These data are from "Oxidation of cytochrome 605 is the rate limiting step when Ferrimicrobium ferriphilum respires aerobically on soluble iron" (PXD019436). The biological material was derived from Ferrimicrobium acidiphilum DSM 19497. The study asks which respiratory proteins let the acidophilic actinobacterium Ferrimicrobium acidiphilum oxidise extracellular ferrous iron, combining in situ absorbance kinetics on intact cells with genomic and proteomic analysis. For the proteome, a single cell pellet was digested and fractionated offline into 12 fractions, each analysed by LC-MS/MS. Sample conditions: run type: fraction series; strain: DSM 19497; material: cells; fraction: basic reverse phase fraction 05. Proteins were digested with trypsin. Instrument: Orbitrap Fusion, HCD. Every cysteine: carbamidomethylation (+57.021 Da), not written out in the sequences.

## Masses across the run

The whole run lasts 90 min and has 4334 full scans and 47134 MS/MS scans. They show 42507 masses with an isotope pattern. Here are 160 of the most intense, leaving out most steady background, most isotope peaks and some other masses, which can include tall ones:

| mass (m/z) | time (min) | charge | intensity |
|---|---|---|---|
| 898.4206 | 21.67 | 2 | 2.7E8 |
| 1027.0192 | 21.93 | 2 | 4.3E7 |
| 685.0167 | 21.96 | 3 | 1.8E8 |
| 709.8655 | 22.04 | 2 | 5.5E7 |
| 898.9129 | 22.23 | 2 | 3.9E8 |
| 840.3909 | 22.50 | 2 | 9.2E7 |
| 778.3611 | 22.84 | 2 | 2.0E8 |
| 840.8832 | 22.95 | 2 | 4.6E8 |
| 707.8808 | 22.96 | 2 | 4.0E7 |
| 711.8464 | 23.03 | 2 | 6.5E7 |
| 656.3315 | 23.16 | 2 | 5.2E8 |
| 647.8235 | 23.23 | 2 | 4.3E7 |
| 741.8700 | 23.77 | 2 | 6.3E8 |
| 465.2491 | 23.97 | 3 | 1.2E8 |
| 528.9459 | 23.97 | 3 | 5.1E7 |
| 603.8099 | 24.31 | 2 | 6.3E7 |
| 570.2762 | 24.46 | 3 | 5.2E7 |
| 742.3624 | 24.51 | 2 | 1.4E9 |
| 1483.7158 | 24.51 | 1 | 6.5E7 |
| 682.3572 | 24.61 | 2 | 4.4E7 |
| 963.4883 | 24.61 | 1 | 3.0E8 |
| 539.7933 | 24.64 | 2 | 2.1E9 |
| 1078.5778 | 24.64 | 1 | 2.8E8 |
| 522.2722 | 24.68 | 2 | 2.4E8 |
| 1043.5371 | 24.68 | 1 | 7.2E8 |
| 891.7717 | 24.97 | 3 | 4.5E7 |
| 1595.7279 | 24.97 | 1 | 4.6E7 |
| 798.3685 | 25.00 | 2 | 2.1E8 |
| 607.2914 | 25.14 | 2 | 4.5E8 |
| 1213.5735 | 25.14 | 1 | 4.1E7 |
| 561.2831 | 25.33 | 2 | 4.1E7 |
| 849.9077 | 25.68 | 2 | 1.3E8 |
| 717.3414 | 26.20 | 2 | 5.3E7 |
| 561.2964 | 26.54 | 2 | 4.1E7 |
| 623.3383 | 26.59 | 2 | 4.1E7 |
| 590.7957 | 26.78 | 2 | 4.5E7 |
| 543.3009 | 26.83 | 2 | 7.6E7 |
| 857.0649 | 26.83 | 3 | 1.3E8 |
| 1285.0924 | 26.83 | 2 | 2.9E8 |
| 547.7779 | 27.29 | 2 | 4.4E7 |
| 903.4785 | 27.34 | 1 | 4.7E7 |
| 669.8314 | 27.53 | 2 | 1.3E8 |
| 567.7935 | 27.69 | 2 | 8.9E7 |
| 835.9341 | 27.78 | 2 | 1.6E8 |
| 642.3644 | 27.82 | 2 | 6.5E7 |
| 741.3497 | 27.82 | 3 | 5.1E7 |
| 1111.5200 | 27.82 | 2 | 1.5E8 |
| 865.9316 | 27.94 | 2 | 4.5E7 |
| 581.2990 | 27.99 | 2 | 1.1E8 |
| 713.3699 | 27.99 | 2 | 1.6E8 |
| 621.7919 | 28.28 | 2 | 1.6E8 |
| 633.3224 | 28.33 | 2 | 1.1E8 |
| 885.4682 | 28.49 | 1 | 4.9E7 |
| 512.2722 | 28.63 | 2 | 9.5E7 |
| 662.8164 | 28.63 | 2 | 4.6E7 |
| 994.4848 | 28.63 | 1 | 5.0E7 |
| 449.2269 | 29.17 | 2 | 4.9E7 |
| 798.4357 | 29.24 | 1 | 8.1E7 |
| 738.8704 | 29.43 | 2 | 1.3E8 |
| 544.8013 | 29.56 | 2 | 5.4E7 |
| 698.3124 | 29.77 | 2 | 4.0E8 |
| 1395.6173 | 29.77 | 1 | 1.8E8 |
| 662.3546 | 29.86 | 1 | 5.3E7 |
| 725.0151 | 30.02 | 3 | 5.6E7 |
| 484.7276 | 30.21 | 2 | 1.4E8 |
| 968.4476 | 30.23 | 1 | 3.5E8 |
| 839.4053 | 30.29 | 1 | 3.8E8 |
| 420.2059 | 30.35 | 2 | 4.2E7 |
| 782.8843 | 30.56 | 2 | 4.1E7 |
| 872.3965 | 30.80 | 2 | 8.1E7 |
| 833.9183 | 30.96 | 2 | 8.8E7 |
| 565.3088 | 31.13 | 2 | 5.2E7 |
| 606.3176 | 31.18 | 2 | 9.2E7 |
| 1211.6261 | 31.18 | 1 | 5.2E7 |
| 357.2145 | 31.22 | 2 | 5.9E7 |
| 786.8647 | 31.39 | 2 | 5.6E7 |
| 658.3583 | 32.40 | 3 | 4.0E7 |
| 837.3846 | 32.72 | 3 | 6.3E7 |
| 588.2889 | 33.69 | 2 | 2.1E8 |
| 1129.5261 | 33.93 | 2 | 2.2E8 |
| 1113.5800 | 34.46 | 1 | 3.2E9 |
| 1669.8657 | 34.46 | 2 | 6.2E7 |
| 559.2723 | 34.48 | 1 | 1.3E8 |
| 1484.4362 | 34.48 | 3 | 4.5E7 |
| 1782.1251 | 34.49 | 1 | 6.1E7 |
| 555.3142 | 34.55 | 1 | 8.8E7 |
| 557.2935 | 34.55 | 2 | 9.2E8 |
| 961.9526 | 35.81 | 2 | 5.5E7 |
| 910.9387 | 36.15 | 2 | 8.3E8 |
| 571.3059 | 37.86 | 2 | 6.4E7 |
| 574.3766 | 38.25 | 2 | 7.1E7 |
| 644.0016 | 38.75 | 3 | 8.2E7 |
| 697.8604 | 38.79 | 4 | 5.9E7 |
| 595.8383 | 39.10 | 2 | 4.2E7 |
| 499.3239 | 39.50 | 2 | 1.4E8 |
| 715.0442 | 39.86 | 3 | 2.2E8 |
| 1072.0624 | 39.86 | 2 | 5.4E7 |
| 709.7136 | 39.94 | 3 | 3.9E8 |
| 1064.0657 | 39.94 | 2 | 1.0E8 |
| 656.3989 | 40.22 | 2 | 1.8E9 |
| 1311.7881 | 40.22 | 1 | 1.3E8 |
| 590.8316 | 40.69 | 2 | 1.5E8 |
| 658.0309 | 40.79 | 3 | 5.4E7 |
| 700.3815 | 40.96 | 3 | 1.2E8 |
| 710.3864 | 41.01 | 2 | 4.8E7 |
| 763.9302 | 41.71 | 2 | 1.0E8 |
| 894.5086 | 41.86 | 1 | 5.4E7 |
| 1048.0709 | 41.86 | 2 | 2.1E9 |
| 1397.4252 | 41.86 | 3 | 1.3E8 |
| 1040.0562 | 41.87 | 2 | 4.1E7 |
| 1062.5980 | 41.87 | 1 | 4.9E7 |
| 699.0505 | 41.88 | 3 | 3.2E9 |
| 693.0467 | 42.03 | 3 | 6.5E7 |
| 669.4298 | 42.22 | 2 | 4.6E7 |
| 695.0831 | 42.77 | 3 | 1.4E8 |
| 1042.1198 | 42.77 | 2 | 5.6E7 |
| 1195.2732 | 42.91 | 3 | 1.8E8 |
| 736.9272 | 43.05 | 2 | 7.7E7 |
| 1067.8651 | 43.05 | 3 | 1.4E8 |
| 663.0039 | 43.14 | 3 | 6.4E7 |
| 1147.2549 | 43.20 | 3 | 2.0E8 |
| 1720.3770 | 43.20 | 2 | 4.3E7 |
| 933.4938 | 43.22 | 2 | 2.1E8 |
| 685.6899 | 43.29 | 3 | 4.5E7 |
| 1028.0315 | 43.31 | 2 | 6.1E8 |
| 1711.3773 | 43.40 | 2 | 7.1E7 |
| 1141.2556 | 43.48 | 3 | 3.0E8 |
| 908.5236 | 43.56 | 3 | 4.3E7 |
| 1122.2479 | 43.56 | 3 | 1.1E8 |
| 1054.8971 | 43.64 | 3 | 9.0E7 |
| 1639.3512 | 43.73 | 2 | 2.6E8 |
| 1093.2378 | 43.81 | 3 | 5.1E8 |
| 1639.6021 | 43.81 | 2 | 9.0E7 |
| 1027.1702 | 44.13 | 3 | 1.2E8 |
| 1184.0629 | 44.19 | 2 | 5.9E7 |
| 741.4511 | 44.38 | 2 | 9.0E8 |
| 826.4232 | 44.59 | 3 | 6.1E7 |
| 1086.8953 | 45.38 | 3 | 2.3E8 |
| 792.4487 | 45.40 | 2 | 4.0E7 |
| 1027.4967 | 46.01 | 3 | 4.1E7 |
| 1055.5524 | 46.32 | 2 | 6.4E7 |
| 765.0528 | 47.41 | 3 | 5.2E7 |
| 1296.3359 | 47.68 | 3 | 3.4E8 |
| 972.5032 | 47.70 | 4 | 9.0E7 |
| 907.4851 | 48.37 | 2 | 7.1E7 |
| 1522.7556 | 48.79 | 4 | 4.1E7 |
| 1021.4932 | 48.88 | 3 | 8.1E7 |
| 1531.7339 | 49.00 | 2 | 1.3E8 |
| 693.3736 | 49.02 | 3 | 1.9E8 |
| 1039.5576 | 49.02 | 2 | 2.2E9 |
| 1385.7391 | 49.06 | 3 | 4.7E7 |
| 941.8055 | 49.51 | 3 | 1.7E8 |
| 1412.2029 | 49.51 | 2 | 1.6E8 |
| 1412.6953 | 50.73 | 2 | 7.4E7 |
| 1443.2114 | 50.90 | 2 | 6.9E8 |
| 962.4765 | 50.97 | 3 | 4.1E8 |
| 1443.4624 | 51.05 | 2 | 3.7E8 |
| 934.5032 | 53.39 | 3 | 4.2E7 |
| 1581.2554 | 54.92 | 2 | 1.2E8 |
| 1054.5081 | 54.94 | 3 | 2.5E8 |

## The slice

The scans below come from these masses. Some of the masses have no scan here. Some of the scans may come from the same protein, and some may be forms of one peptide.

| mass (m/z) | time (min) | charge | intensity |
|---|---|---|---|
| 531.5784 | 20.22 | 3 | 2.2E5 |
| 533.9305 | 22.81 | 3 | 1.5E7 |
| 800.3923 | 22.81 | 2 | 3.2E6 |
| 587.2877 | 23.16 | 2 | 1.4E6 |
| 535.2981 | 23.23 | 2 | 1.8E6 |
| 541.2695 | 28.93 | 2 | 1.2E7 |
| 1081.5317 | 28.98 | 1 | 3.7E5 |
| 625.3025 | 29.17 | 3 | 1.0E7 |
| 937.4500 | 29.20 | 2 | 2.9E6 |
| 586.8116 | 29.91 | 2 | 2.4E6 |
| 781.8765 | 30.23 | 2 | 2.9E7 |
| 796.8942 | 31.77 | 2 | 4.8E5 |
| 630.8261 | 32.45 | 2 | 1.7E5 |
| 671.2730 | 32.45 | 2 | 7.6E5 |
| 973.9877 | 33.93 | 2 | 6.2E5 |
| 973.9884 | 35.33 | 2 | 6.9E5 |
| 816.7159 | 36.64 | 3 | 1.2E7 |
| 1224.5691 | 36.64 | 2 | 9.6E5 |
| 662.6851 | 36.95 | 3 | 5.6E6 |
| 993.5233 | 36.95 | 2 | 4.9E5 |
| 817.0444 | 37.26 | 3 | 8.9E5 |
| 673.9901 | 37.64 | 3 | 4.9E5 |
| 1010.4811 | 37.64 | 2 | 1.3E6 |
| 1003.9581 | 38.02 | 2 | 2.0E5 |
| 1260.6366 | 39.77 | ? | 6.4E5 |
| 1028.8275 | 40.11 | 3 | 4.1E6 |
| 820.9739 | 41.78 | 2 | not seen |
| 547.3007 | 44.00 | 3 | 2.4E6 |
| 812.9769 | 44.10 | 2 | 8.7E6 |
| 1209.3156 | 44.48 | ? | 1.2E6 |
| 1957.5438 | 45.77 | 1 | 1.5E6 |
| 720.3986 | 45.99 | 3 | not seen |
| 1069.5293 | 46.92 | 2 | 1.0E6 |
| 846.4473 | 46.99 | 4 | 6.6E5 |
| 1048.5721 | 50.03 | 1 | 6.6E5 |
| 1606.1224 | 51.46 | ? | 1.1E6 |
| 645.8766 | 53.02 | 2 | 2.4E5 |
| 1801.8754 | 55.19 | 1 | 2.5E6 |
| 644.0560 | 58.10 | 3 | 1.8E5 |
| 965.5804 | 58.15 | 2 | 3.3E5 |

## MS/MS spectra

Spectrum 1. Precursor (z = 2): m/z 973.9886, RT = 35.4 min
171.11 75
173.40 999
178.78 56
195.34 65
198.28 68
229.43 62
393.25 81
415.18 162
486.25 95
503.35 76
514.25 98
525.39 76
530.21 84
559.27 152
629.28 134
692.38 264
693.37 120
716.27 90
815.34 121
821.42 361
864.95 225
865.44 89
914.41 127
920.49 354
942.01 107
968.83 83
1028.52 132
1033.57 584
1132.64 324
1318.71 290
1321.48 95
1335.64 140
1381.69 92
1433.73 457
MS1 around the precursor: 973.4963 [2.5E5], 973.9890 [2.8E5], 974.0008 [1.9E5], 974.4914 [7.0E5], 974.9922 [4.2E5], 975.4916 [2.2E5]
Potential peptides:
- VAEDVDGEVLVQ[+0.9840]GNQVFK | 60%
- VAEDVDGEVLVQGNQ[+0.9840]VFK | 25%
- VAEDVDGEVLVQGN[+0.9840]QVFK | 15%
Protein: Long-chain-fatty-acid--CoA ligase (FEAC_01680, A0A0D8FYC7)
Ion assignments (first sequence): 171.11 is b2; 393.25 is y3; 415.18 is b4; 514.25 is b5; 629.28 is b6; 692.38 is y6; 815.34 is b8; 821.42 is y7; 914.41 is b9; 920.49 is y8; 1033.57 is y9; 1132.64 is y10; 1318.71 is y12; 1433.73 is y13

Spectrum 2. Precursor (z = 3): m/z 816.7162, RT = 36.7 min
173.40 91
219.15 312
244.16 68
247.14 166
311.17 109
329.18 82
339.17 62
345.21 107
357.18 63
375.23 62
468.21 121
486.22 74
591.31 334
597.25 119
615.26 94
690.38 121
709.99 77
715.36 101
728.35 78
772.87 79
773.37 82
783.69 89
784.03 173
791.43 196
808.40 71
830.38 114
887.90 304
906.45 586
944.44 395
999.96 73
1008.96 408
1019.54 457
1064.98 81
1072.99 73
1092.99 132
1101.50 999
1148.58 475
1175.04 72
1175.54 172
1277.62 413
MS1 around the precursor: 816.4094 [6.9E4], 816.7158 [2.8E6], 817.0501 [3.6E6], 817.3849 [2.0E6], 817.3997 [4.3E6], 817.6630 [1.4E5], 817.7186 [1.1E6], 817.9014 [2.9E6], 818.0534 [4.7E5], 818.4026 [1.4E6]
Potential peptides:
- VFGQELDDDGNVVREWEDTPK | 99%
Protein: Transcription termination/antitermination protein NusA (nusA, A0A0D8FWS4)
Ion assignments: 219.15 is a2; 244.16 is y2; 247.14 is b2; 345.21 is y3; 715.36 is y12^2+; 772.87 is b14^2+; 773.37 is b14^2+ iso1; 783.69 is y20^3+; 784.03 is y20^3+ iso1; 830.38 is y14^2+; 887.90 is y15^2+; 944.44 is y16^2+; 999.96 is y17-H2O^2+; 1008.96 is y17^2+; 1072.99 is y18^2+; 1092.99 is y19-NH3^2+; 1101.50 is y19^2+; 1175.04 is y20^2+; 1175.54 is y20^2+ iso1
Likely co-fragmented peptide: EGGLEELDTVSESLR, 2+, precursor 817.40. Ions: 357.18 is b4; 375.23 is y3; 486.22 is b5; 591.31 is y5; 615.26 is b6; 690.38 is y6; 728.35 is b7; 791.43 is y7; 906.45 is y8; 1019.54 is y9; 1148.58 is y10; 1277.62 is y11

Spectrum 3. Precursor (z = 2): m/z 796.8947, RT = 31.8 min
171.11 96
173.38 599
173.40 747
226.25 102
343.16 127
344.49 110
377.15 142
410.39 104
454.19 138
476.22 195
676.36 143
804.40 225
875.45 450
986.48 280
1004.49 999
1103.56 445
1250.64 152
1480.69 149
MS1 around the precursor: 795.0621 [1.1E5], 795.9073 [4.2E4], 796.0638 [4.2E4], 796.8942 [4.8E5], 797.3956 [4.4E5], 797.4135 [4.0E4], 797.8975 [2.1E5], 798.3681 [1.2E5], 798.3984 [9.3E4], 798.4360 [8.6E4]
Potential peptides: unidentified

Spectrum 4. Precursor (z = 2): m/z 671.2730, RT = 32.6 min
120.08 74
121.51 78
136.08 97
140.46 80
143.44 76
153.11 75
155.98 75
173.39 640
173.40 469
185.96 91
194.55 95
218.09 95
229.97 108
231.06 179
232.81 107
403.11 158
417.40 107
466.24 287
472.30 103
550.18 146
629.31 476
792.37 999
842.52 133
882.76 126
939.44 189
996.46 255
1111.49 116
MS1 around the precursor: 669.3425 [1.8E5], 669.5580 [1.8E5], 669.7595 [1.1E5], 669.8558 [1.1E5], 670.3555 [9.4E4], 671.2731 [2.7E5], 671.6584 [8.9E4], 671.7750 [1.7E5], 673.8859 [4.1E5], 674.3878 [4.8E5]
Potential peptides:
- DDDGFYYYAGR | 99%
Protein: Benzoate--CoA ligase (bclA, A0A0D8FXU4)
Ion assignments: 120.08 is imm. F; 136.08 is imm. Y; 231.06 is b2; 403.11 is b4; 466.24 is y4; 550.18 is b5; 629.31 is y5; 792.37 is y6; 939.44 is y7; 996.46 is y8; 1111.49 is y9

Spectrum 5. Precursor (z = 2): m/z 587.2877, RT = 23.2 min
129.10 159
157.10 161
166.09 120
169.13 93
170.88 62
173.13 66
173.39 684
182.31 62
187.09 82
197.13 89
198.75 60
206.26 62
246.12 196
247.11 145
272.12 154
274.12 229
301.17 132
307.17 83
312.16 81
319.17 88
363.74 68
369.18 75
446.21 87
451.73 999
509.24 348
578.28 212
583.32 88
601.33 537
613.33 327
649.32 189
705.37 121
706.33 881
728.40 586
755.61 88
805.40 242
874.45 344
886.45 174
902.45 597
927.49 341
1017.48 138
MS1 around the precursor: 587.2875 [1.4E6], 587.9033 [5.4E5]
Potential peptides:
- GVDPVGACVGSR | 99%
Protein: Transcription termination/antitermination protein NusA (nusA, A0A0D8FWS4)
Ion assignments: 129.10 is a2; 157.10 is b2; 169.13 is internal-PV-CO; 197.13 is internal-PV; 272.12 is b3; 312.16 is internal-VDP; 319.17 is y3; 369.18 is b4; 451.73 is y9^2+; 509.24 is y10^2+; 578.28 is y5; 649.32 is y6; 706.33 is y7; 805.40 is y8; 902.45 is y9; 1017.48 is y10

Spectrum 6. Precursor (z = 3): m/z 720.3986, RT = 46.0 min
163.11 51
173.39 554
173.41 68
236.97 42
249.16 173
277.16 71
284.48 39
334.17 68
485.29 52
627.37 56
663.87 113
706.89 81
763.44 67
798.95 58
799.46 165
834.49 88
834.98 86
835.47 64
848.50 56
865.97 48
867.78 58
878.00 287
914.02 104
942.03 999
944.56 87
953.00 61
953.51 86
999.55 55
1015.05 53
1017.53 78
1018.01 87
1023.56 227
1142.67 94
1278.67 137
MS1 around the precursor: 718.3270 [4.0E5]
Potential peptides:
- IYGASAALLIAAALDRGDLER | 90%
Protein: indole-3-glycerol-phosphate synthase (trpC, A0A0D8FS28)
Ion assignments: 249.16 is a2; 277.16 is b2; 334.17 is b3; 706.89 is y13^2+; 763.44 is y14^2+; 798.95 is y15^2+; 834.49 is y16^2+; 878.00 is y17^2+; 942.03 is y19^2+; 1015.05 is y20-NH3^2+; 1023.56 is y20^2+

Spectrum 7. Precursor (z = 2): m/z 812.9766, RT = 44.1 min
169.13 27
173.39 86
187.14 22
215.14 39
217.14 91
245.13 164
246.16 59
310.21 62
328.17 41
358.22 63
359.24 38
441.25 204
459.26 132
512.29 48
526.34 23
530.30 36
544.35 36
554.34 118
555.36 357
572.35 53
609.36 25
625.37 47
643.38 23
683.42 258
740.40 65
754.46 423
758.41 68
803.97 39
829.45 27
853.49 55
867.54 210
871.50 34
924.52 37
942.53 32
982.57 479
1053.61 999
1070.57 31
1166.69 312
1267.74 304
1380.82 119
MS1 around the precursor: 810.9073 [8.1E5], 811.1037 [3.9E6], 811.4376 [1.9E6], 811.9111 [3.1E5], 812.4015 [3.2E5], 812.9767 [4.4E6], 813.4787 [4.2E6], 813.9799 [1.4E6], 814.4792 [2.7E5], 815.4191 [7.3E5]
Potential peptides:
- LMLTIADLAQPVIAR | 99%
Protein: Enoyl-CoA hydratase domain-containing protein 3, mitochondrial (scpB, A0A0D8FYW5)
Ion assignments: 187.14 is internal-LT-CO; 215.14 is internal-LT; 217.14 is a2; 245.13 is b2; 246.16 is y2; 310.21 is internal-PVI; 358.22 is b3; 359.24 is y3; 441.25 is b4-H2O; 459.26 is b4; 544.35 is a5; 554.34 is b5-H2O; 555.36 is y5; 572.35 is b5; 625.37 is b6-H2O; 643.38 is b6; 683.42 is y6; 740.40 is b7-H2O; 754.46 is y7; 758.41 is b7; 803.97 is parent-H2O^2+; 853.49 is b8-H2O; 867.54 is y8; 871.50 is b8; 924.52 is b9-H2O; 942.53 is b9; 982.57 is y9; 1053.61 is y10; 1166.69 is y11; 1267.74 is y12; 1380.82 is y13

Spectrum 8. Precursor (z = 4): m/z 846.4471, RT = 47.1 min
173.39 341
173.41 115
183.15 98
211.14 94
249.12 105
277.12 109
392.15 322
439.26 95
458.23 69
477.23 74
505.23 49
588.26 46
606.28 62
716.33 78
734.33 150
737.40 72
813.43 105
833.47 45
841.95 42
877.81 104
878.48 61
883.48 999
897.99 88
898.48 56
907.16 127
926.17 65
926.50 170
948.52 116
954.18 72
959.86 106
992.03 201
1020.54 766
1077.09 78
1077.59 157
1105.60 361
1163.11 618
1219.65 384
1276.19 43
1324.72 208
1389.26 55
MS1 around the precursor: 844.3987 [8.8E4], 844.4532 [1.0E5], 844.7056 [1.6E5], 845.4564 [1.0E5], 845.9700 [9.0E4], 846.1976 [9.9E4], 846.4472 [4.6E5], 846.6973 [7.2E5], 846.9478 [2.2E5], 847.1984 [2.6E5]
Potential peptides:
- FEDLTGAPIIDGLGSTEMLHIFLANRPGQIR via the M+1 peak | 99%
Protein: Benzoate--CoA ligase (bclA, A0A0D8FXU4)
Ion assignments: 183.15 is internal-PI-CO; 211.14 is internal-PI; 249.12 is a2; 277.12 is b2; 392.15 is b3; 439.26 is internal-PIID; 477.23 is a4; 505.23 is b4; 588.26 is b5-H2O; 606.28 is b5; 716.33 is b7-H2O; 734.33 is b7; 737.40 is y20^3+; 813.43 is y22^3+; 833.47 is y14^2+; 841.95 is parent-NH3^4+; 883.48 is y24^3+; 897.99 is y15^2+; 907.16 is y25^3+; 926.17 is y26^3+; 926.50 is y26^3+ iso1; 948.52 is y16^2+; 959.86 is y27^3+; 992.03 is y17^2+; 1020.54 is y18^2+; 1077.09 is y19^2+; 1077.59 is y19^2+ iso1; 1105.60 is y20^2+; 1163.11 is y21^2+; 1219.65 is y22^2+; 1276.19 is y23^2+; 1324.72 is y24^2+

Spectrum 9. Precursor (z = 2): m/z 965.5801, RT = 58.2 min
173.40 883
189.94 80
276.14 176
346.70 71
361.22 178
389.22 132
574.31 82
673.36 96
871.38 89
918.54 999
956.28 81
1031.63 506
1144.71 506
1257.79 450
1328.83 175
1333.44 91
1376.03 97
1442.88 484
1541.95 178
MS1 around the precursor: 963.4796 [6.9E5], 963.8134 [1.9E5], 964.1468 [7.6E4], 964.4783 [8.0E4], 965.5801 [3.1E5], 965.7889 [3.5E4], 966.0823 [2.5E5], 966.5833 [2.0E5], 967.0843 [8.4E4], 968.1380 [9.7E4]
Potential peptides:
- AGFIVNALLIPYLLSAVR | 90%
Protein: 3-hydroxybutyryl-CoA dehydrogenase (fadB21, A0A0D8FYK9)
Ion assignments: 276.14 is b3; 361.22 is a4; 389.22 is b4; 673.36 is b7; 918.54 is y8; 1031.63 is y9; 1144.71 is y10; 1257.79 is y11; 1328.83 is y12; 1442.88 is y13; 1541.95 is y14

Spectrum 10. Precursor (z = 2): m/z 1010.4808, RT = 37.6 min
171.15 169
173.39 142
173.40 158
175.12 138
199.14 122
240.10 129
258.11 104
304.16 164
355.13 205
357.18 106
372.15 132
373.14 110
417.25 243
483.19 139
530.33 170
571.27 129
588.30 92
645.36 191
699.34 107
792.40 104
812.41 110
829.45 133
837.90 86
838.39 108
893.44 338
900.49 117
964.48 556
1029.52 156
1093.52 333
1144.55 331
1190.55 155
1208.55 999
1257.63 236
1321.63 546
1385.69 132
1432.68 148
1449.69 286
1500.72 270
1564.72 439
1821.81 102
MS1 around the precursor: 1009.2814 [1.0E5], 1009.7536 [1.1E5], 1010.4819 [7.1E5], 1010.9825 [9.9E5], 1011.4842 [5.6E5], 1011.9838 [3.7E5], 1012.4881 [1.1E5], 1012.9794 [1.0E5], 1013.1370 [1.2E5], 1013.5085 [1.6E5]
Potential peptides:
- VVEQDQLDEATM[+15.9949]DLLER | 99%
Protein: Enoyl-CoA hydratase domain-containing protein 3, mitochondrial (scpB, A0A0D8FYW5)
Ion assignments: 171.15 is a2; 175.12 is y1; 199.14 is b2; 240.10 is internal-EQ-H2O; 258.11 is internal-EQ; 304.16 is y2; 355.13 is internal-EQD-H2O; 357.18 is internal-VEQ; 372.15 is internal-QDQ; 373.14 is internal-EQD; 417.25 is y3; 530.33 is y4; 571.27 is b5; 645.36 is y5; 699.34 is b6; 792.40 is y6; 812.41 is b7; 838.39 is y14-NH3^2+; 893.44 is y7; 900.49 is y8-CH4SO; 964.48 is y8; 1029.52 is y9-CH4SO; 1093.52 is y9; 1144.55 is y10-CH4SO; 1190.55 is y10-H2O; 1208.55 is y10; 1257.63 is y11-CH4SO; 1321.63 is y11; 1385.69 is y12-CH4SO; 1432.68 is y12-NH3; 1449.69 is y12; 1500.72 is y13-CH4SO; 1564.72 is y13; 1821.81 is y15

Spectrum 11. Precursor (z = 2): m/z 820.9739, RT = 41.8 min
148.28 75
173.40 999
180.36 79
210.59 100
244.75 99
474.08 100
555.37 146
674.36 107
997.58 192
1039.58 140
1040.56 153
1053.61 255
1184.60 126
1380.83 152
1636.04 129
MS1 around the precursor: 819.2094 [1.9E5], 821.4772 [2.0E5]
Against scan 7, the neutral mass is about 15.99 Da heavier. The peaks in common include that scan's y5, y10 and y13.
Potential peptides:
- LM[+15.9949]LTIADLAQPVIAR | 60%
Protein: Enoyl-CoA hydratase domain-containing protein 3, mitochondrial (scpB, A0A0D8FYW5), if the peptide is right
Ion assignments: 555.37 is y5; 1053.61 is y10; 1380.83 is y13

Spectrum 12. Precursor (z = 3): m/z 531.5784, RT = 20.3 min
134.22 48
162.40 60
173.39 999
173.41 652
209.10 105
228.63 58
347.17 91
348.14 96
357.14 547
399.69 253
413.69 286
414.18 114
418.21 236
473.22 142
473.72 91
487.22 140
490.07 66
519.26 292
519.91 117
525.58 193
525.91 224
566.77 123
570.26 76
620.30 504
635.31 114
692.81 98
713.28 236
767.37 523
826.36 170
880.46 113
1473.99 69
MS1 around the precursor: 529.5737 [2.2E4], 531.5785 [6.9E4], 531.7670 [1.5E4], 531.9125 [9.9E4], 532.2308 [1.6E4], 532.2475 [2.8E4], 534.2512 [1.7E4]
Potential peptides:
- AHDHHDIFTTAGDR | 99%
Protein: Cobalt-zinc-cadmium resistance protein CzcD (czcD, A0A0D8FXK2)
Ion assignments: 209.10 is b2; 347.17 is y3; 348.14 is b6-H2O^2+; 357.14 is b6^2+; 413.69 is b7^2+; 418.21 is y4; 487.22 is b8^2+; 519.26 is y5; 525.58 is parent-H2O^3+; 525.91 is parent-NH3^3+; 566.77 is y10^2+; 620.30 is y6; 635.31 is y11^2+; 692.81 is y12^2+; 713.28 is b6; 767.37 is y7; 826.36 is b7; 880.46 is y8

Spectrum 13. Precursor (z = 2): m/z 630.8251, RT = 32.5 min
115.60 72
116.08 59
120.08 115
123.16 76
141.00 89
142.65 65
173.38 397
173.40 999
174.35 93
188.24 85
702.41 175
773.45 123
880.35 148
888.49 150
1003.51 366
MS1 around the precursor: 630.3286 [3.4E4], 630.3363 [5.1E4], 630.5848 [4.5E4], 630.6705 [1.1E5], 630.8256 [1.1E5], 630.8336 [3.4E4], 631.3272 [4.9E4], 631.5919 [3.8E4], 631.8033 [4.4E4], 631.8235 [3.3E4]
Potential peptides:
- GSIDDATLEALR | 90%
Protein: Phosphatidate cytidylyltransferase (cdsA, A0A0D8FVX6)
Ion assignments: 702.41 is y6; 773.45 is y7; 888.49 is y8; 1003.51 is y9

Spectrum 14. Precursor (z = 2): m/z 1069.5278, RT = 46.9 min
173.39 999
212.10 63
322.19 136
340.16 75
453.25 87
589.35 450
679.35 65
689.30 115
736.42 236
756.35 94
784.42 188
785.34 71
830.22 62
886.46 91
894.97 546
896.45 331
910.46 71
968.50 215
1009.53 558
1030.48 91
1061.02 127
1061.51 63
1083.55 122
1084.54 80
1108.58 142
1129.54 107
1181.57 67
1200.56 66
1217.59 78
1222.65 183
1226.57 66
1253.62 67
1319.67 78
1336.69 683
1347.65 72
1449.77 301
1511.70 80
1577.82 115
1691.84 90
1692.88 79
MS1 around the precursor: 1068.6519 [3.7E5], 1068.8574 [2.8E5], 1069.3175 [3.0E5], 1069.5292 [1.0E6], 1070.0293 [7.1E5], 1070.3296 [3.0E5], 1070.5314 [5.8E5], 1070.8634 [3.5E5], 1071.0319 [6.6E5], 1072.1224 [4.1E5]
Potential peptides:
- SDFPNQINNVLCFPGIFR | 99%
Protein: NAD-dependent malic enzyme (FEAC_09470, A0A0D8FVD9)
Ion assignments: 212.10 is internal-PN; 322.19 is y2; 340.16 is internal-PNQ; 453.25 is internal-PNQI; 589.35 is y5; 689.30 is b6; 736.42 is y6; 886.46 is y15-NH3^2+; 894.97 is y15^2+; 896.45 is y7; 968.50 is y16^2+; 1009.53 is y8; 1061.02 is parent-NH3^2+; 1222.65 is y10; 1319.67 is y11-NH3; 1336.69 is y11; 1449.77 is y12; 1577.82 is y13

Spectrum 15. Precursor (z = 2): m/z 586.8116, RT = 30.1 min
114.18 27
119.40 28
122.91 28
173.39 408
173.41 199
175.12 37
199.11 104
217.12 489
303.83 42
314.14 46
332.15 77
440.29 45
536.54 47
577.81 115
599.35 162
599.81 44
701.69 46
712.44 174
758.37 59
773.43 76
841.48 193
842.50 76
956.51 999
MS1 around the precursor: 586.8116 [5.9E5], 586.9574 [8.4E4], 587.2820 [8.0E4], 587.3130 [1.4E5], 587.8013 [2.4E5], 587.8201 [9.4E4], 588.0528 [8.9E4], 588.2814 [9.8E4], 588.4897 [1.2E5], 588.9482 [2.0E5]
Potential peptides:
- RLDTIIEDPT | 85%
Protein: 3-hydroxybutyryl-CoA dehydrogenase (fadB21, A0A0D8FYK9)
Ion assignments: 199.11 is y2-H2O; 217.12 is y2; 314.14 is y3-H2O; 332.15 is y3; 577.81 is parent-H2O^2+; 599.35 is b5; 712.44 is b6; 841.48 is b7; 956.51 is b8

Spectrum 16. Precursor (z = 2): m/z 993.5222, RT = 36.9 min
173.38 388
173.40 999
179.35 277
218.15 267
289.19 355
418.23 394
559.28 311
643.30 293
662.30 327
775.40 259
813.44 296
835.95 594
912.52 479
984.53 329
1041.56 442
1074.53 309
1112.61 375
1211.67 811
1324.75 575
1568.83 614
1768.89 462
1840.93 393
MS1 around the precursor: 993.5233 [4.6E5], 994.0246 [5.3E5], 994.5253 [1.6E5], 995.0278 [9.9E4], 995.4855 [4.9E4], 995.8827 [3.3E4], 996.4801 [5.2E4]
Potential peptides:
- LSDRELVVEAVIEDEAAK | 99%
Protein: 3-hydroxybutyryl-CoA dehydrogenase (fadB21, A0A0D8FYK9)
Ion assignments: 218.15 is y2; 289.19 is y3; 418.23 is y4; 662.30 is y6; 775.40 is y7; 813.44 is b7; 835.95 is y15^2+; 912.52 is b8; 984.53 is parent-H2O^2+; 1041.56 is b9; 1074.53 is y10; 1112.61 is b10; 1211.67 is b11; 1324.75 is b12; 1568.83 is b14; 1768.89 is b16

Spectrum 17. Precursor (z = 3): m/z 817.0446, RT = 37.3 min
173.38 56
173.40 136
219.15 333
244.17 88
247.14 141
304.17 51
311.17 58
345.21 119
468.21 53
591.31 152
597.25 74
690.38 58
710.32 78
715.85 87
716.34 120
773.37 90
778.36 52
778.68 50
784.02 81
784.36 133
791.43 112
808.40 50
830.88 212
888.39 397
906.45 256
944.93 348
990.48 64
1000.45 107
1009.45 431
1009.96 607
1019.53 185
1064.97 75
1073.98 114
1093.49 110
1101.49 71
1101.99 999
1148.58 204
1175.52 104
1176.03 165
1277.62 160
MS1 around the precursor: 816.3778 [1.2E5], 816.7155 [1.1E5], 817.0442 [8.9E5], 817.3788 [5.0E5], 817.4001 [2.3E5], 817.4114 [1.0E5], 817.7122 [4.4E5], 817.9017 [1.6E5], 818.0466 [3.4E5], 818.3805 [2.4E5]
Compared with scan 2, the neutral mass is about 0.99 Da heavier. The peaks in common include that scan's b2, y2 and y3. Moved by the same mass, divided by the ion's charge: scan 2's b14^2+ to 773.37, y12^2+ to 715.85, y14^2+ to 830.88, y15^2+ to 888.39, y16^2+ to 944.93.
Potential peptides:
- VFGQELDDDGN[+0.9840]VVREWEDTPK | 90%
Protein: Transcription termination/antitermination protein NusA (nusA, A0A0D8FWS4)
Ion assignments: 219.15 is a2; 244.17 is y2; 247.14 is b2; 304.17 is b3; 345.21 is y3; 715.85 is y12^2+; 773.37 is b14^2+; 784.02 is y20^3+; 784.36 is y20^3+ iso1; 830.88 is y14^2+; 888.39 is y15^2+; 944.93 is y16^2+; 1000.45 is y17-H2O^2+; 1009.45 is y17^2+; 1009.96 is y17^2+ iso1; 1064.97 is y18-NH3^2+; 1093.49 is y19-NH3^2+; 1101.99 is y19^2+; 1175.52 is y20^2+; 1176.03 is y20^2+ iso1

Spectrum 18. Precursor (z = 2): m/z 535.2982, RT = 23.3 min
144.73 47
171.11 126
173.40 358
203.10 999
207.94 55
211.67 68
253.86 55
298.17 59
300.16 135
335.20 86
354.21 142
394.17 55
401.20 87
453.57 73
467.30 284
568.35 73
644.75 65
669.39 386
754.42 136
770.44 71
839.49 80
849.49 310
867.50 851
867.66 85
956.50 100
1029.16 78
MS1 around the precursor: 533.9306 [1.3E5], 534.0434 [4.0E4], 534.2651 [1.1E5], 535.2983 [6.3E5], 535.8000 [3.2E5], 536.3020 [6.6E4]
Potential peptides:
- LGETPQKLPS | 99%
Protein: Isocitrate dehydrogenase [NADP] (icd1, A0A0D8FWG7)
Ion assignments: 171.11 is b2; 203.10 is y2; 300.16 is b3; 335.20 is y6^2+; 354.21 is internal-PQK; 401.20 is b4; 467.30 is internal-PQKL; 669.39 is y6; 754.42 is b7; 770.44 is y7; 849.49 is b8-H2O; 867.50 is b8; 956.50 is y9

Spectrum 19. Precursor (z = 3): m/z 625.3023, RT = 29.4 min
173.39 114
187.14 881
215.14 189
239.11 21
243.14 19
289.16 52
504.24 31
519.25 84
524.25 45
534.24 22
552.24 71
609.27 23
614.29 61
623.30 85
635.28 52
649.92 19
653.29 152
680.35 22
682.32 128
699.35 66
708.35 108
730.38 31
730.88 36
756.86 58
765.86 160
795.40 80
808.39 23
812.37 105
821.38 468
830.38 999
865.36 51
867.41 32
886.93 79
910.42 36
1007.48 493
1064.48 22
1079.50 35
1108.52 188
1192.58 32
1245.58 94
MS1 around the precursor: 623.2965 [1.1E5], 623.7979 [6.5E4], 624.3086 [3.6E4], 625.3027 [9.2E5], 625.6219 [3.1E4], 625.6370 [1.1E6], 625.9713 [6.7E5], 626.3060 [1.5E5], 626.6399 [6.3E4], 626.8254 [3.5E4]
Potential peptides:
- TIEDGIHTPDIYTENR | 99%
Protein: Isocitrate dehydrogenase [NADP] (icd1, A0A0D8FWG7)
Ion assignments: 187.14 is a2; 215.14 is b2; 239.11 is internal-HT; 289.16 is y2; 504.24 is y8^2+; 519.25 is y4; 614.29 is y10-H2O^2+; 623.30 is y10^2+; 682.32 is y5; 699.35 is y12-H2O^2+; 708.35 is y12^2+; 756.86 is y13-H2O^2+; 765.86 is y13^2+; 795.40 is y6; 821.38 is y14-H2O^2+; 830.38 is y14^2+; 867.41 is b8; 886.93 is y15^2+; 910.42 is y7; 1007.48 is y8; 1079.50 is b10; 1108.52 is y9; 1192.58 is b11; 1245.58 is y10

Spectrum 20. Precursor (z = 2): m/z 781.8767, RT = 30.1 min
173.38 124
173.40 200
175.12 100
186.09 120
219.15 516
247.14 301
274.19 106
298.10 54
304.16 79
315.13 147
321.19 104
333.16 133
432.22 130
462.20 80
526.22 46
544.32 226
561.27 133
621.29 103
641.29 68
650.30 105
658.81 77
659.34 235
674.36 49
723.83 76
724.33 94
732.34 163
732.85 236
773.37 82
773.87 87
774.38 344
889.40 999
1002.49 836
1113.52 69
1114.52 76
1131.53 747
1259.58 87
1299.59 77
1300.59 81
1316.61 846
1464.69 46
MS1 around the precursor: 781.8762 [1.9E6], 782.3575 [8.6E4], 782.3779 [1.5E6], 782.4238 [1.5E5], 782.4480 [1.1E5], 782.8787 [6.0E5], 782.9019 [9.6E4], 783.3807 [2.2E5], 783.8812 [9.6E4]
Relative to scan 2, this peptide measures about 885.39 Da lighter. Shared peaks include scan 2's b2. Shifted by that mass, divided by the ion's charge: that scan's y19^2+ to 658.81 (y12^2+ here), y20^2+ to 732.34 (y13^2+ here).
Potential peptides:
- VFGQELDDDGNVVR | 99%
Protein: Transcription termination/antitermination protein NusA (nusA, A0A0D8FWS4)
Ion assignments: 175.12 is y1; 186.09 is internal-GQ; 219.15 is a2; 247.14 is b2; 274.19 is y2; 304.16 is b3; 315.13 is internal-GQE; 333.16 is internal-FGQ; 432.22 is b4; 462.20 is internal-FGQE; 544.32 is y5; 561.27 is b5; 621.29 is y11-H2O^2+; 650.30 is y12-NH3^2+; 658.81 is y12^2+; 659.34 is y6; 674.36 is b6; 723.83 is y13-NH3^2+; 724.33 is y13-NH3^2+ iso1; 732.34 is y13^2+; 732.85 is y13^2+ iso1; 773.37 is parent-NH3^2+; 773.87 is parent-NH3^2+ iso1; 774.38 is y7; 889.40 is y8; 1002.49 is y9; 1113.52 is y10-H2O; 1114.52 is y10-NH3; 1131.53 is y10; 1259.58 is y11; 1299.59 is y12-NH3; 1300.59 is y12-NH3 iso1; 1316.61 is y12

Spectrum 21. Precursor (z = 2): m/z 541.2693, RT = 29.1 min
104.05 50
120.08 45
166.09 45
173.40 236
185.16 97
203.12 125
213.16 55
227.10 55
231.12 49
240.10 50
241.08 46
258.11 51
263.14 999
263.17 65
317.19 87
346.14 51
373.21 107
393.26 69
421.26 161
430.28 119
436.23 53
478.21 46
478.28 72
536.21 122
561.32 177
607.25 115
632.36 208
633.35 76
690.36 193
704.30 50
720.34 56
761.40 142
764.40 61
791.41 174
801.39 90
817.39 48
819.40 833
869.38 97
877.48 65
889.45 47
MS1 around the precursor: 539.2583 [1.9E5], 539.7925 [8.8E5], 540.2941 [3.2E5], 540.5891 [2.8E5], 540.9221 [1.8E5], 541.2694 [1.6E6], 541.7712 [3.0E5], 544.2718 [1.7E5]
Potential peptides:
- VLAHGPDEPF | 99%
Protein: DinB superfamily protein (FEAC_23520, A0A0D8FRG7)
Ion assignments: 120.08 is imm. F; 166.09 is y1; 185.16 is a2; 213.16 is b2; 227.10 is internal-EP; 263.14 is y2; 393.26 is a4; 421.26 is b4; 478.28 is b5; 690.36 is b7; 791.41 is a8; 801.39 is b8-H2O; 819.40 is b8; 869.38 is y8

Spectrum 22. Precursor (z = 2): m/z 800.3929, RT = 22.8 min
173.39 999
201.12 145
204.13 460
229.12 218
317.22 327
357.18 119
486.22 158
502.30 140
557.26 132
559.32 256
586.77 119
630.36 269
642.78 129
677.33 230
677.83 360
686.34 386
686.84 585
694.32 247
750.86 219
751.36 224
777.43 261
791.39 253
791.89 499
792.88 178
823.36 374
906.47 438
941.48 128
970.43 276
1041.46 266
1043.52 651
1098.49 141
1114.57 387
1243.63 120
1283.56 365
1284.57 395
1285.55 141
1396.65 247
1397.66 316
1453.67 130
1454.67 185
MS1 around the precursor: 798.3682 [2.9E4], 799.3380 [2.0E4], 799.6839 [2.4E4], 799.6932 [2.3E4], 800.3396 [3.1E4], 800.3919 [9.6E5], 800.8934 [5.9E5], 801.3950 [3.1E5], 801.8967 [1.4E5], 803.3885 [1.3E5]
Potential peptides:
- VEQQ[+0.9840]AHEFAGGQLGK | 95%
- VEQ[+0.9840]QAHEFAGGQLGK | 5%
Protein: 3-hydroxybutyryl-CoA dehydrogenase (fadB21, A0A0D8FYK9)
Ion assignments (first sequence): 201.12 is a2; 204.13 is y2; 229.12 is b2; 317.22 is y3; 357.18 is b3; 486.22 is b4; 502.30 is y5; 557.26 is b5; 559.32 is y6; 630.36 is y7; 677.33 is y13-H2O^2+; 677.83 is y13-NH3^2+; 686.34 is y13^2+; 686.84 is y13^2+ iso1; 694.32 is b6; 750.86 is y14^2+; 751.36 is y14^2+ iso1; 777.43 is y8; 791.39 is parent-H2O^2+; 791.89 is parent-NH3^2+; 823.36 is b7; 906.47 is y9; 970.43 is b8; 1041.46 is b9; 1043.52 is y10; 1098.49 is b10; 1114.57 is y11; 1283.56 is b12; 1284.57 is b12 iso1; 1396.65 is b13; 1397.66 is b13 iso1; 1453.67 is b14; 1454.67 is b14 iso1

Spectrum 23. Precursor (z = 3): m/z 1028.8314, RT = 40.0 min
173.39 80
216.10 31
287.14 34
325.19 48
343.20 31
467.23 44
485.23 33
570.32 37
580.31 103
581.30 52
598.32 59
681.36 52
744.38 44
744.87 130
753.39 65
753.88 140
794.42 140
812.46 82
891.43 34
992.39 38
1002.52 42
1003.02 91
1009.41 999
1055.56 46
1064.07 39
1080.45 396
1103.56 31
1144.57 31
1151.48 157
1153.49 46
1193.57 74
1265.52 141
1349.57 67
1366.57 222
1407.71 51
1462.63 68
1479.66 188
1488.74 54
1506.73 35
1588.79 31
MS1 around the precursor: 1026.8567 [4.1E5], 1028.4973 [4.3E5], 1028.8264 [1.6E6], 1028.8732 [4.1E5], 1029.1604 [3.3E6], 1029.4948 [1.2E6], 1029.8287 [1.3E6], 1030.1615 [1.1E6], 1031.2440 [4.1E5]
Potential peptides: no confident match

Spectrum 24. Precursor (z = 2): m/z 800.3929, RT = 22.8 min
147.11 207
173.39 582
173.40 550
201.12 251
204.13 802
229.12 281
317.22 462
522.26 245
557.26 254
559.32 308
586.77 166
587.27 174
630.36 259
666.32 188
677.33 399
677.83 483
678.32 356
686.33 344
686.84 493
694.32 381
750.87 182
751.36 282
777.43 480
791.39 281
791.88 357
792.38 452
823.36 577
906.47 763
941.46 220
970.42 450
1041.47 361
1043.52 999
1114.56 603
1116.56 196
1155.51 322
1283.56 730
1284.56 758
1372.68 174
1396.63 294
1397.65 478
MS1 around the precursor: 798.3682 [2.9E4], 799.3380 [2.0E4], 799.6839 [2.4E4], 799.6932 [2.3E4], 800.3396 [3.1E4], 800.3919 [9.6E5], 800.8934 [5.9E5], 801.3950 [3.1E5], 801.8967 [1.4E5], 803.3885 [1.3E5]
The same precursor as scan 22 and at about the same time. A modification may sit on another residue here, which would move the fragments between the two sites. Recurring here: scan 22's y6, y7, y8, y9, y10, y11, y13^2+ and y14^2+.
Potential peptides:
- VEQ[+0.9840]QAHEFAGGQLGK | 60%
- VEQQ[+0.9840]AHEFAGGQLGK | 40%
Protein: 3-hydroxybutyryl-CoA dehydrogenase (fadB21, A0A0D8FYK9)
Ion assignments (first sequence): 147.11 is y1; 201.12 is a2; 204.13 is y2; 229.12 is b2; 317.22 is y3; 522.26 is y10^2+; 557.26 is b5; 559.32 is y6; 630.36 is y7; 666.32 is a6; 677.33 is y13-H2O^2+; 677.83 is y13-NH3^2+; 686.33 is y13^2+; 686.84 is y13^2+ iso1; 694.32 is b6; 750.87 is y14^2+; 777.43 is y8; 791.39 is parent-H2O^2+; 791.88 is parent-NH3^2+; 792.38 is parent-NH3^2+ iso1; 823.36 is b7; 906.47 is y9; 970.42 is b8; 1041.47 is b9; 1043.52 is y10; 1114.56 is y11; 1155.51 is b11; 1283.56 is b12; 1284.56 is b12 iso1; 1396.63 is b13

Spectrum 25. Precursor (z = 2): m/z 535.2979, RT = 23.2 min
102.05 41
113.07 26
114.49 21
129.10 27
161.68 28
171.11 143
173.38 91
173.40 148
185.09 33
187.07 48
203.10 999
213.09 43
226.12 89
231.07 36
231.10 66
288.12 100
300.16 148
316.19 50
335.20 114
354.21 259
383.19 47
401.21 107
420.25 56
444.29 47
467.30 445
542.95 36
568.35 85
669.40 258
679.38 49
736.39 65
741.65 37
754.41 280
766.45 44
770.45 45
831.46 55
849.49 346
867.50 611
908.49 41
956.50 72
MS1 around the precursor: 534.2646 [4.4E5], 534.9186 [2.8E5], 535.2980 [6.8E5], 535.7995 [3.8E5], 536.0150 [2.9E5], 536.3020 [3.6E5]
The same precursor as scan 18 and at about the same time. The peaks in common include that scan's b4, b7, b8, y2, y6, y6^2+, y7 and y9.
Potential peptides:
- LGETPQKLPS | 99%
Protein: Isocitrate dehydrogenase [NADP] (icd1, A0A0D8FWG7)
Ion assignments: 102.05 is imm. E; 171.11 is b2; 185.09 is y2-H2O; 187.07 is internal-GE; 203.10 is y2; 213.09 is internal-ET-H2O; 226.12 is internal-PQ; 231.10 is internal-ET; 288.12 is internal-GET; 300.16 is b3; 316.19 is y3; 335.20 is y6^2+; 354.21 is internal-PQK; 383.19 is b4-H2O; 401.21 is b4; 444.29 is y4; 467.30 is internal-PQKL; 669.40 is y6; 736.39 is b7-H2O; 754.41 is b7; 770.45 is y7; 849.49 is b8-H2O; 867.50 is b8; 956.50 is y9

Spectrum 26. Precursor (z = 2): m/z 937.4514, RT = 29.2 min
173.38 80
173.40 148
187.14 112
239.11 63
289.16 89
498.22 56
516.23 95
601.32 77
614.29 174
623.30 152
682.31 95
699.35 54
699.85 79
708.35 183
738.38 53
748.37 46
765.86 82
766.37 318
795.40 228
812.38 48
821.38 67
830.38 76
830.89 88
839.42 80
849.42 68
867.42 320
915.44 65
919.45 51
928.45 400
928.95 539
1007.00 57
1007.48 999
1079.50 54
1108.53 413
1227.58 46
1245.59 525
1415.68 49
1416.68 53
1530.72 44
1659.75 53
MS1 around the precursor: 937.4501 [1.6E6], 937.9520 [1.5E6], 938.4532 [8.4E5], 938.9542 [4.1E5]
The same neutral mass as scan 19, at another charge and at about the same time. The peaks in common include that scan's y6, y8, y9, y10, y10^2+, y12^2+, y13^2+ and y14^2+.
Potential peptides:
- TIEDGIHTPDIYTENR | 99%
Protein: Isocitrate dehydrogenase [NADP] (icd1, A0A0D8FWG7)
Ion assignments: 187.14 is a2; 239.11 is internal-HT; 289.16 is y2; 498.22 is b5-H2O; 516.23 is b5; 614.29 is y10-H2O^2+; 623.30 is y10^2+; 682.31 is y5; 699.35 is y12-H2O^2+; 699.85 is y12-H2O^2+ iso1; 708.35 is y12^2+; 738.38 is a7; 748.37 is b7-H2O; 765.86 is y13^2+; 766.37 is b7; 795.40 is y6; 821.38 is y14-H2O^2+; 830.38 is y14^2+; 839.42 is a8; 849.42 is b8-H2O; 867.42 is b8; 928.45 is parent-H2O^2+; 928.95 is parent-H2O^2+ iso1; 1007.48 is y8; 1079.50 is b10; 1108.53 is y9; 1227.58 is y10-H2O; 1245.59 is y10; 1415.68 is y12; 1416.68 is y12 iso1; 1530.72 is y13; 1659.75 is y14

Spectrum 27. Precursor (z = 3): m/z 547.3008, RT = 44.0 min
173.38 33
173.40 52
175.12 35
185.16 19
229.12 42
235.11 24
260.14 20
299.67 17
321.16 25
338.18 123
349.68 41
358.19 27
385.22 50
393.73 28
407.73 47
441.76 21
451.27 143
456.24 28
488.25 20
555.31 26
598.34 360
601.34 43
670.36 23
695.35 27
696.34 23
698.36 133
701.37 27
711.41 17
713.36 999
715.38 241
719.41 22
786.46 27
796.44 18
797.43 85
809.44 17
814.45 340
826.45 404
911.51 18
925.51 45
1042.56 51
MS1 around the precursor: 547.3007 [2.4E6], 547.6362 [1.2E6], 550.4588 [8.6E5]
Potential peptides:
- MKVELNVLDFLYR | 99%
Protein: Long-chain-fatty-acid--CoA ligase (FEAC_01680, A0A0D8FYC7)
Ion assignments: 175.12 is y1; 229.12 is internal-VE; 260.14 is b2; 299.67 is y4^2+; 321.16 is y2-NH3; 338.18 is y2; 349.68 is b6-NH3^2+; 358.19 is b6^2+; 407.73 is b7^2+; 451.27 is y3; 456.24 is internal-VELN; 488.25 is b4; 598.34 is y4; 601.34 is b5; 695.35 is y5-H2O; 698.36 is b6-NH3; 713.36 is y5; 715.38 is b6; 786.46 is a7; 796.44 is b7-H2O; 797.43 is b7-NH3; 814.45 is b7; 826.45 is y6; 925.51 is y7; 1042.56 is b9

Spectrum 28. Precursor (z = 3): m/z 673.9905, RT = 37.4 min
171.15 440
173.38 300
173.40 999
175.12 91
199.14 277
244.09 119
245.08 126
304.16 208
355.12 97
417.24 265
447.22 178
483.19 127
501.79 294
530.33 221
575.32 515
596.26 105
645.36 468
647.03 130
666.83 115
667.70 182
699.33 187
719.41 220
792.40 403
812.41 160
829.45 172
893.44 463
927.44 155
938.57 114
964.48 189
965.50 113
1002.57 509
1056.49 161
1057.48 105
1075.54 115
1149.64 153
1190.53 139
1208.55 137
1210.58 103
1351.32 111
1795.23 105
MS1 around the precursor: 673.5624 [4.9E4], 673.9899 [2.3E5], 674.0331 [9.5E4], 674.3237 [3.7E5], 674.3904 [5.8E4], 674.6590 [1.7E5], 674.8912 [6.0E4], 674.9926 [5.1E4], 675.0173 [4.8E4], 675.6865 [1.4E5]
Same neutral mass as scan 10, in a different charge state and at about the same time. Shared peaks include that scan's y2, y3, y4, y5, y6, y7, y8 and y10.
Potential peptides:
- VVEQDQLDEATM[+15.9949]DLLER | 99%
Protein: Enoyl-CoA hydratase domain-containing protein 3, mitochondrial (scpB, A0A0D8FYW5)
Ion assignments: 171.15 is a2; 175.12 is y1; 199.14 is b2; 244.09 is internal-QD; 245.08 is internal-DE; 304.16 is y2; 417.24 is y3; 447.22 is y7^2+; 530.33 is y4; 596.26 is y10-NH3^2+; 645.36 is y5; 699.33 is b6; 792.40 is y6; 812.41 is b7; 829.45 is y7-CH4SO; 893.44 is y7; 927.44 is b8; 964.48 is y8; 1056.49 is b9; 1190.53 is y10-H2O; 1208.55 is y10; 1210.58 is b11-H2O

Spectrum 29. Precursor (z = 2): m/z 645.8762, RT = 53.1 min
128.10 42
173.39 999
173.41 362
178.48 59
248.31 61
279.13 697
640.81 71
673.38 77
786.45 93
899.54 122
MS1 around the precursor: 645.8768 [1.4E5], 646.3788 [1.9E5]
Potential peptides:
- AGFIVNALLIPY | 90%
Protein: 3-hydroxybutyryl-CoA dehydrogenase (fadB21, A0A0D8FYK9)
Ion assignments: 279.13 is y2; 673.38 is b7; 786.45 is b8; 899.54 is b9

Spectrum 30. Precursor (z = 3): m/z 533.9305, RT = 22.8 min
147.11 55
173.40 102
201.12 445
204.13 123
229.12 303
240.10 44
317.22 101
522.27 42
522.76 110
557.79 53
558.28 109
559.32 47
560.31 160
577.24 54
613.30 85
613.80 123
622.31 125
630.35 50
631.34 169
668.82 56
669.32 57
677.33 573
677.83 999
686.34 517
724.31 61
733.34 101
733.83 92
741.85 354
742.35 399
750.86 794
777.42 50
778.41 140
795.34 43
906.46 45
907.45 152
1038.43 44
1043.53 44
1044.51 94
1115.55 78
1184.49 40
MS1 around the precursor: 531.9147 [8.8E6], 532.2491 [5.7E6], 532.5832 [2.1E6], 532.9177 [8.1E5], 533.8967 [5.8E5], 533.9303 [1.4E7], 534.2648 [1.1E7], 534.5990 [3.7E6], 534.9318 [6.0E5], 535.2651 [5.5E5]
The same neutral mass as scan 22, in a different charge state and at about the same time. A modification may sit on another residue here, which would move the fragments between the two sites. Recurring here: that scan's b2, y2, y3, y13^2+ and y14^2+.
Potential peptides:
- VEQQAHEFAGGQ[+0.9840]LGK | 95%
Protein: 3-hydroxybutyryl-CoA dehydrogenase (fadB21, A0A0D8FYK9)
Ion assignments: 147.11 is y1; 201.12 is a2; 204.13 is y2; 229.12 is b2; 317.22 is y3; 522.76 is y10^2+; 558.28 is y11^2+; 560.31 is y6; 613.30 is y12-H2O^2+; 613.80 is y12-NH3^2+; 622.31 is y12^2+; 631.34 is y7; 677.33 is y13-H2O^2+; 677.83 is y13-NH3^2+; 686.34 is y13^2+; 741.85 is y14-H2O^2+; 742.35 is y14-H2O^2+ iso1; 750.86 is y14^2+; 778.41 is y8; 907.45 is y9; 1044.51 is y10; 1115.55 is y11

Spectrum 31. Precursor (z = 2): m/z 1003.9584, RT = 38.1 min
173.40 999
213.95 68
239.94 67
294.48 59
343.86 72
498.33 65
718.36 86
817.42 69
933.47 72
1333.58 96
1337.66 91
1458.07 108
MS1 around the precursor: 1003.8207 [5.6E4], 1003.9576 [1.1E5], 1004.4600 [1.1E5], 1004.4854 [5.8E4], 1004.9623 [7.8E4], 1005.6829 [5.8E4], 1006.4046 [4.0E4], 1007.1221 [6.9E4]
Potential peptides:
- VFGQELDDDGNVVREWE | 60%
Protein: Transcription termination/antitermination protein NusA (nusA, A0A0D8FWS4), if the peptide is right
Ion assignments: 718.36 is y5; 817.42 is y6; 1333.58 is y11

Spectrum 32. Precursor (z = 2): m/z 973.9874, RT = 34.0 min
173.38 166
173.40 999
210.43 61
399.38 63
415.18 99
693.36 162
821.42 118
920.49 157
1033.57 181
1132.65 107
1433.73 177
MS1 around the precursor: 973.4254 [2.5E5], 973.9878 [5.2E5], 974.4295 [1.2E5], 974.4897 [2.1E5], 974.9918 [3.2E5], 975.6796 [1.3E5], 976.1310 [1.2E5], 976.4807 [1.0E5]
Potential peptides:
- VAEDVDGEVLVQGNQ[+0.9840]VFK | 45%
- VAEDVDGEVLVQGN[+0.9840]QVFK | 40%
Protein: Long-chain-fatty-acid--CoA ligase (FEAC_01680, A0A0D8FYC7)
Ion assignments (first sequence): 415.18 is b4; 693.36 is y6; 821.42 is y7; 920.49 is y8; 1033.57 is y9; 1132.65 is y10; 1433.73 is y13

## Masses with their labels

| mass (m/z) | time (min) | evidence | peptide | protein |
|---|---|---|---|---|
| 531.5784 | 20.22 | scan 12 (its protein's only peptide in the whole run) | AHDHHDIFTTAGDR | czcD (rests on one peptide) |
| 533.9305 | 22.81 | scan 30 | VEQQAHEFAGGQ[+0.9840]LGK | fadB21 |
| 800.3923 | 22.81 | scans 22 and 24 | VEQQ[+0.9840]AHEFAGGQLGK (site uncertain) | fadB21 |
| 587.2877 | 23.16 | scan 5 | GVDPVGACVGSR | nusA |
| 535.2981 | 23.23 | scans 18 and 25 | LGETPQKLPS | icd1 |
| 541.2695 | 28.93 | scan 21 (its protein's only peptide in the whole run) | VLAHGPDEPF | DinB superfamily protein (A0A0D8FRG7) (rests on one peptide) |
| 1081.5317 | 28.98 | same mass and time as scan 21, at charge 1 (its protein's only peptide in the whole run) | VLAHGPDEPF | DinB superfamily protein (A0A0D8FRG7) (rests on one peptide) |
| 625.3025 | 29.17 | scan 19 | TIEDGIHTPDIYTENR | icd1 |
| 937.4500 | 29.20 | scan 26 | TIEDGIHTPDIYTENR | icd1 |
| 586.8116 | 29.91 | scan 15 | RLDTIIEDPT | fadB21 |
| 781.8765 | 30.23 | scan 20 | VFGQELDDDGNVVR | nusA |
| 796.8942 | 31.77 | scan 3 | unassigned | - |
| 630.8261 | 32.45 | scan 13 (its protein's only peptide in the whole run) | GSIDDATLEALR | cdsA (rests on one peptide) |
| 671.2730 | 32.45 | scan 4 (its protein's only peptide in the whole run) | DDDGFYYYAGR | bclA (rests on one peptide) |
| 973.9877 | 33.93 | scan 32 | VAEDVDGEVLVQGNQ[+0.9840]VFK (site uncertain) | Long-chain-fatty-acid--CoA ligase (A0A0D8FYC7) |
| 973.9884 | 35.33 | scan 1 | VAEDVDGEVLVQ[+0.9840]GNQVFK (site uncertain) | Long-chain-fatty-acid--CoA ligase (A0A0D8FYC7) |
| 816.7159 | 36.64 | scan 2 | VFGQELDDDGNVVREWEDTPK | nusA |
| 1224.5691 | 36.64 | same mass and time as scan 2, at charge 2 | VFGQELDDDGNVVREWEDTPK | nusA |
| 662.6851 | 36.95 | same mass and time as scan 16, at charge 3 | LSDRELVVEAVIEDEAAK | fadB21 |
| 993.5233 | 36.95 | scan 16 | LSDRELVVEAVIEDEAAK | fadB21 |
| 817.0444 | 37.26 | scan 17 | VFGQELDDDGN[+0.9840]VVREWEDTPK | nusA |
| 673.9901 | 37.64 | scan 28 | VVEQDQLDEATM[+15.9949]DLLER | scpB |
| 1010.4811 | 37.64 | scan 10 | VVEQDQLDEATM[+15.9949]DLLER | scpB |
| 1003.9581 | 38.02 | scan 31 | VFGQELDDDGNVVREWE (uncertain) | nusA, if the peptide is right |
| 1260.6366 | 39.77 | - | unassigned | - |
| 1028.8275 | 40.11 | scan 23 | unassigned | - |
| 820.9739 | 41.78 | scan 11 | LM[+15.9949]LTIADLAQPVIAR (uncertain) | scpB, if the peptide is right |
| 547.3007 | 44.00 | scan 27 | MKVELNVLDFLYR | Long-chain-fatty-acid--CoA ligase (A0A0D8FYC7) |
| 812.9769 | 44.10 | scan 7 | LMLTIADLAQPVIAR | scpB |
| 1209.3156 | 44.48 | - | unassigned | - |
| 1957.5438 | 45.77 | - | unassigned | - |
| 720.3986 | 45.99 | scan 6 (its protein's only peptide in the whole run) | IYGASAALLIAAALDRGDLER | trpC (rests on one peptide) |
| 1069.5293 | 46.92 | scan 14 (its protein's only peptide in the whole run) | SDFPNQINNVLCFPGIFR | NAD-dependent malic enzyme (A0A0D8FVD9) (rests on one peptide) |
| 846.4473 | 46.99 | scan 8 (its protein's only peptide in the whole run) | FEDLTGAPIIDGLGSTEMLHIFLANRPGQIR via the M+1 peak | bclA (rests on one peptide) |
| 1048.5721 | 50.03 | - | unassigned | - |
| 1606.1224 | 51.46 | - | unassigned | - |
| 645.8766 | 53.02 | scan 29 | AGFIVNALLIPY | fadB21 |
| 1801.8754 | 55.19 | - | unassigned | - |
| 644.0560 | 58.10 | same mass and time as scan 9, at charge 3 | AGFIVNALLIPYLLSAVR | fadB21 |
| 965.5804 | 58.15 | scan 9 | AGFIVNALLIPYLLSAVR | fadB21 |

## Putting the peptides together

- Scans 1, 27 and 32: 2 peptides of Long-chain-fatty-acid--CoA ligase (FEAC_01680, A0A0D8FYC7). These scans cover residues 1-13 and 352-369 of its 515 residues.
- Scans 2, 5, 17 and 20: 3 peptides of Transcription termination/antitermination protein NusA (nusA, A0A0D8FWS4). These scans cover residues 61-81 and 224-235 of its 387 residues. Scan 31 may belong here too.
- Scans 4 and 8: 2 peptides of Benzoate--CoA ligase (bclA, A0A0D8FXU4). These scans cover residues 314-344 and 412-422 of its 525 residues.
- Scans 7, 10 and 28: 2 peptides of Enoyl-CoA hydratase domain-containing protein 3, mitochondrial (scpB, A0A0D8FYW5). These scans cover residues 88-102 and 180-196 of its 258 residues. Scan 11 may belong here too.
- Scans 9, 15, 16, 22, 24, 29 and 30: 5 peptides of 3-hydroxybutyryl-CoA dehydrogenase (fadB21, A0A0D8FYK9). These scans cover residues 79-96, 102-111, 163-177 and 186-203 of its 284 residues.
- Scans 18, 19, 25 and 26: 2 peptides of Isocitrate dehydrogenase [NADP] (icd1, A0A0D8FWG7). These scans cover residues 310-325 and 343-352 of its 483 residues.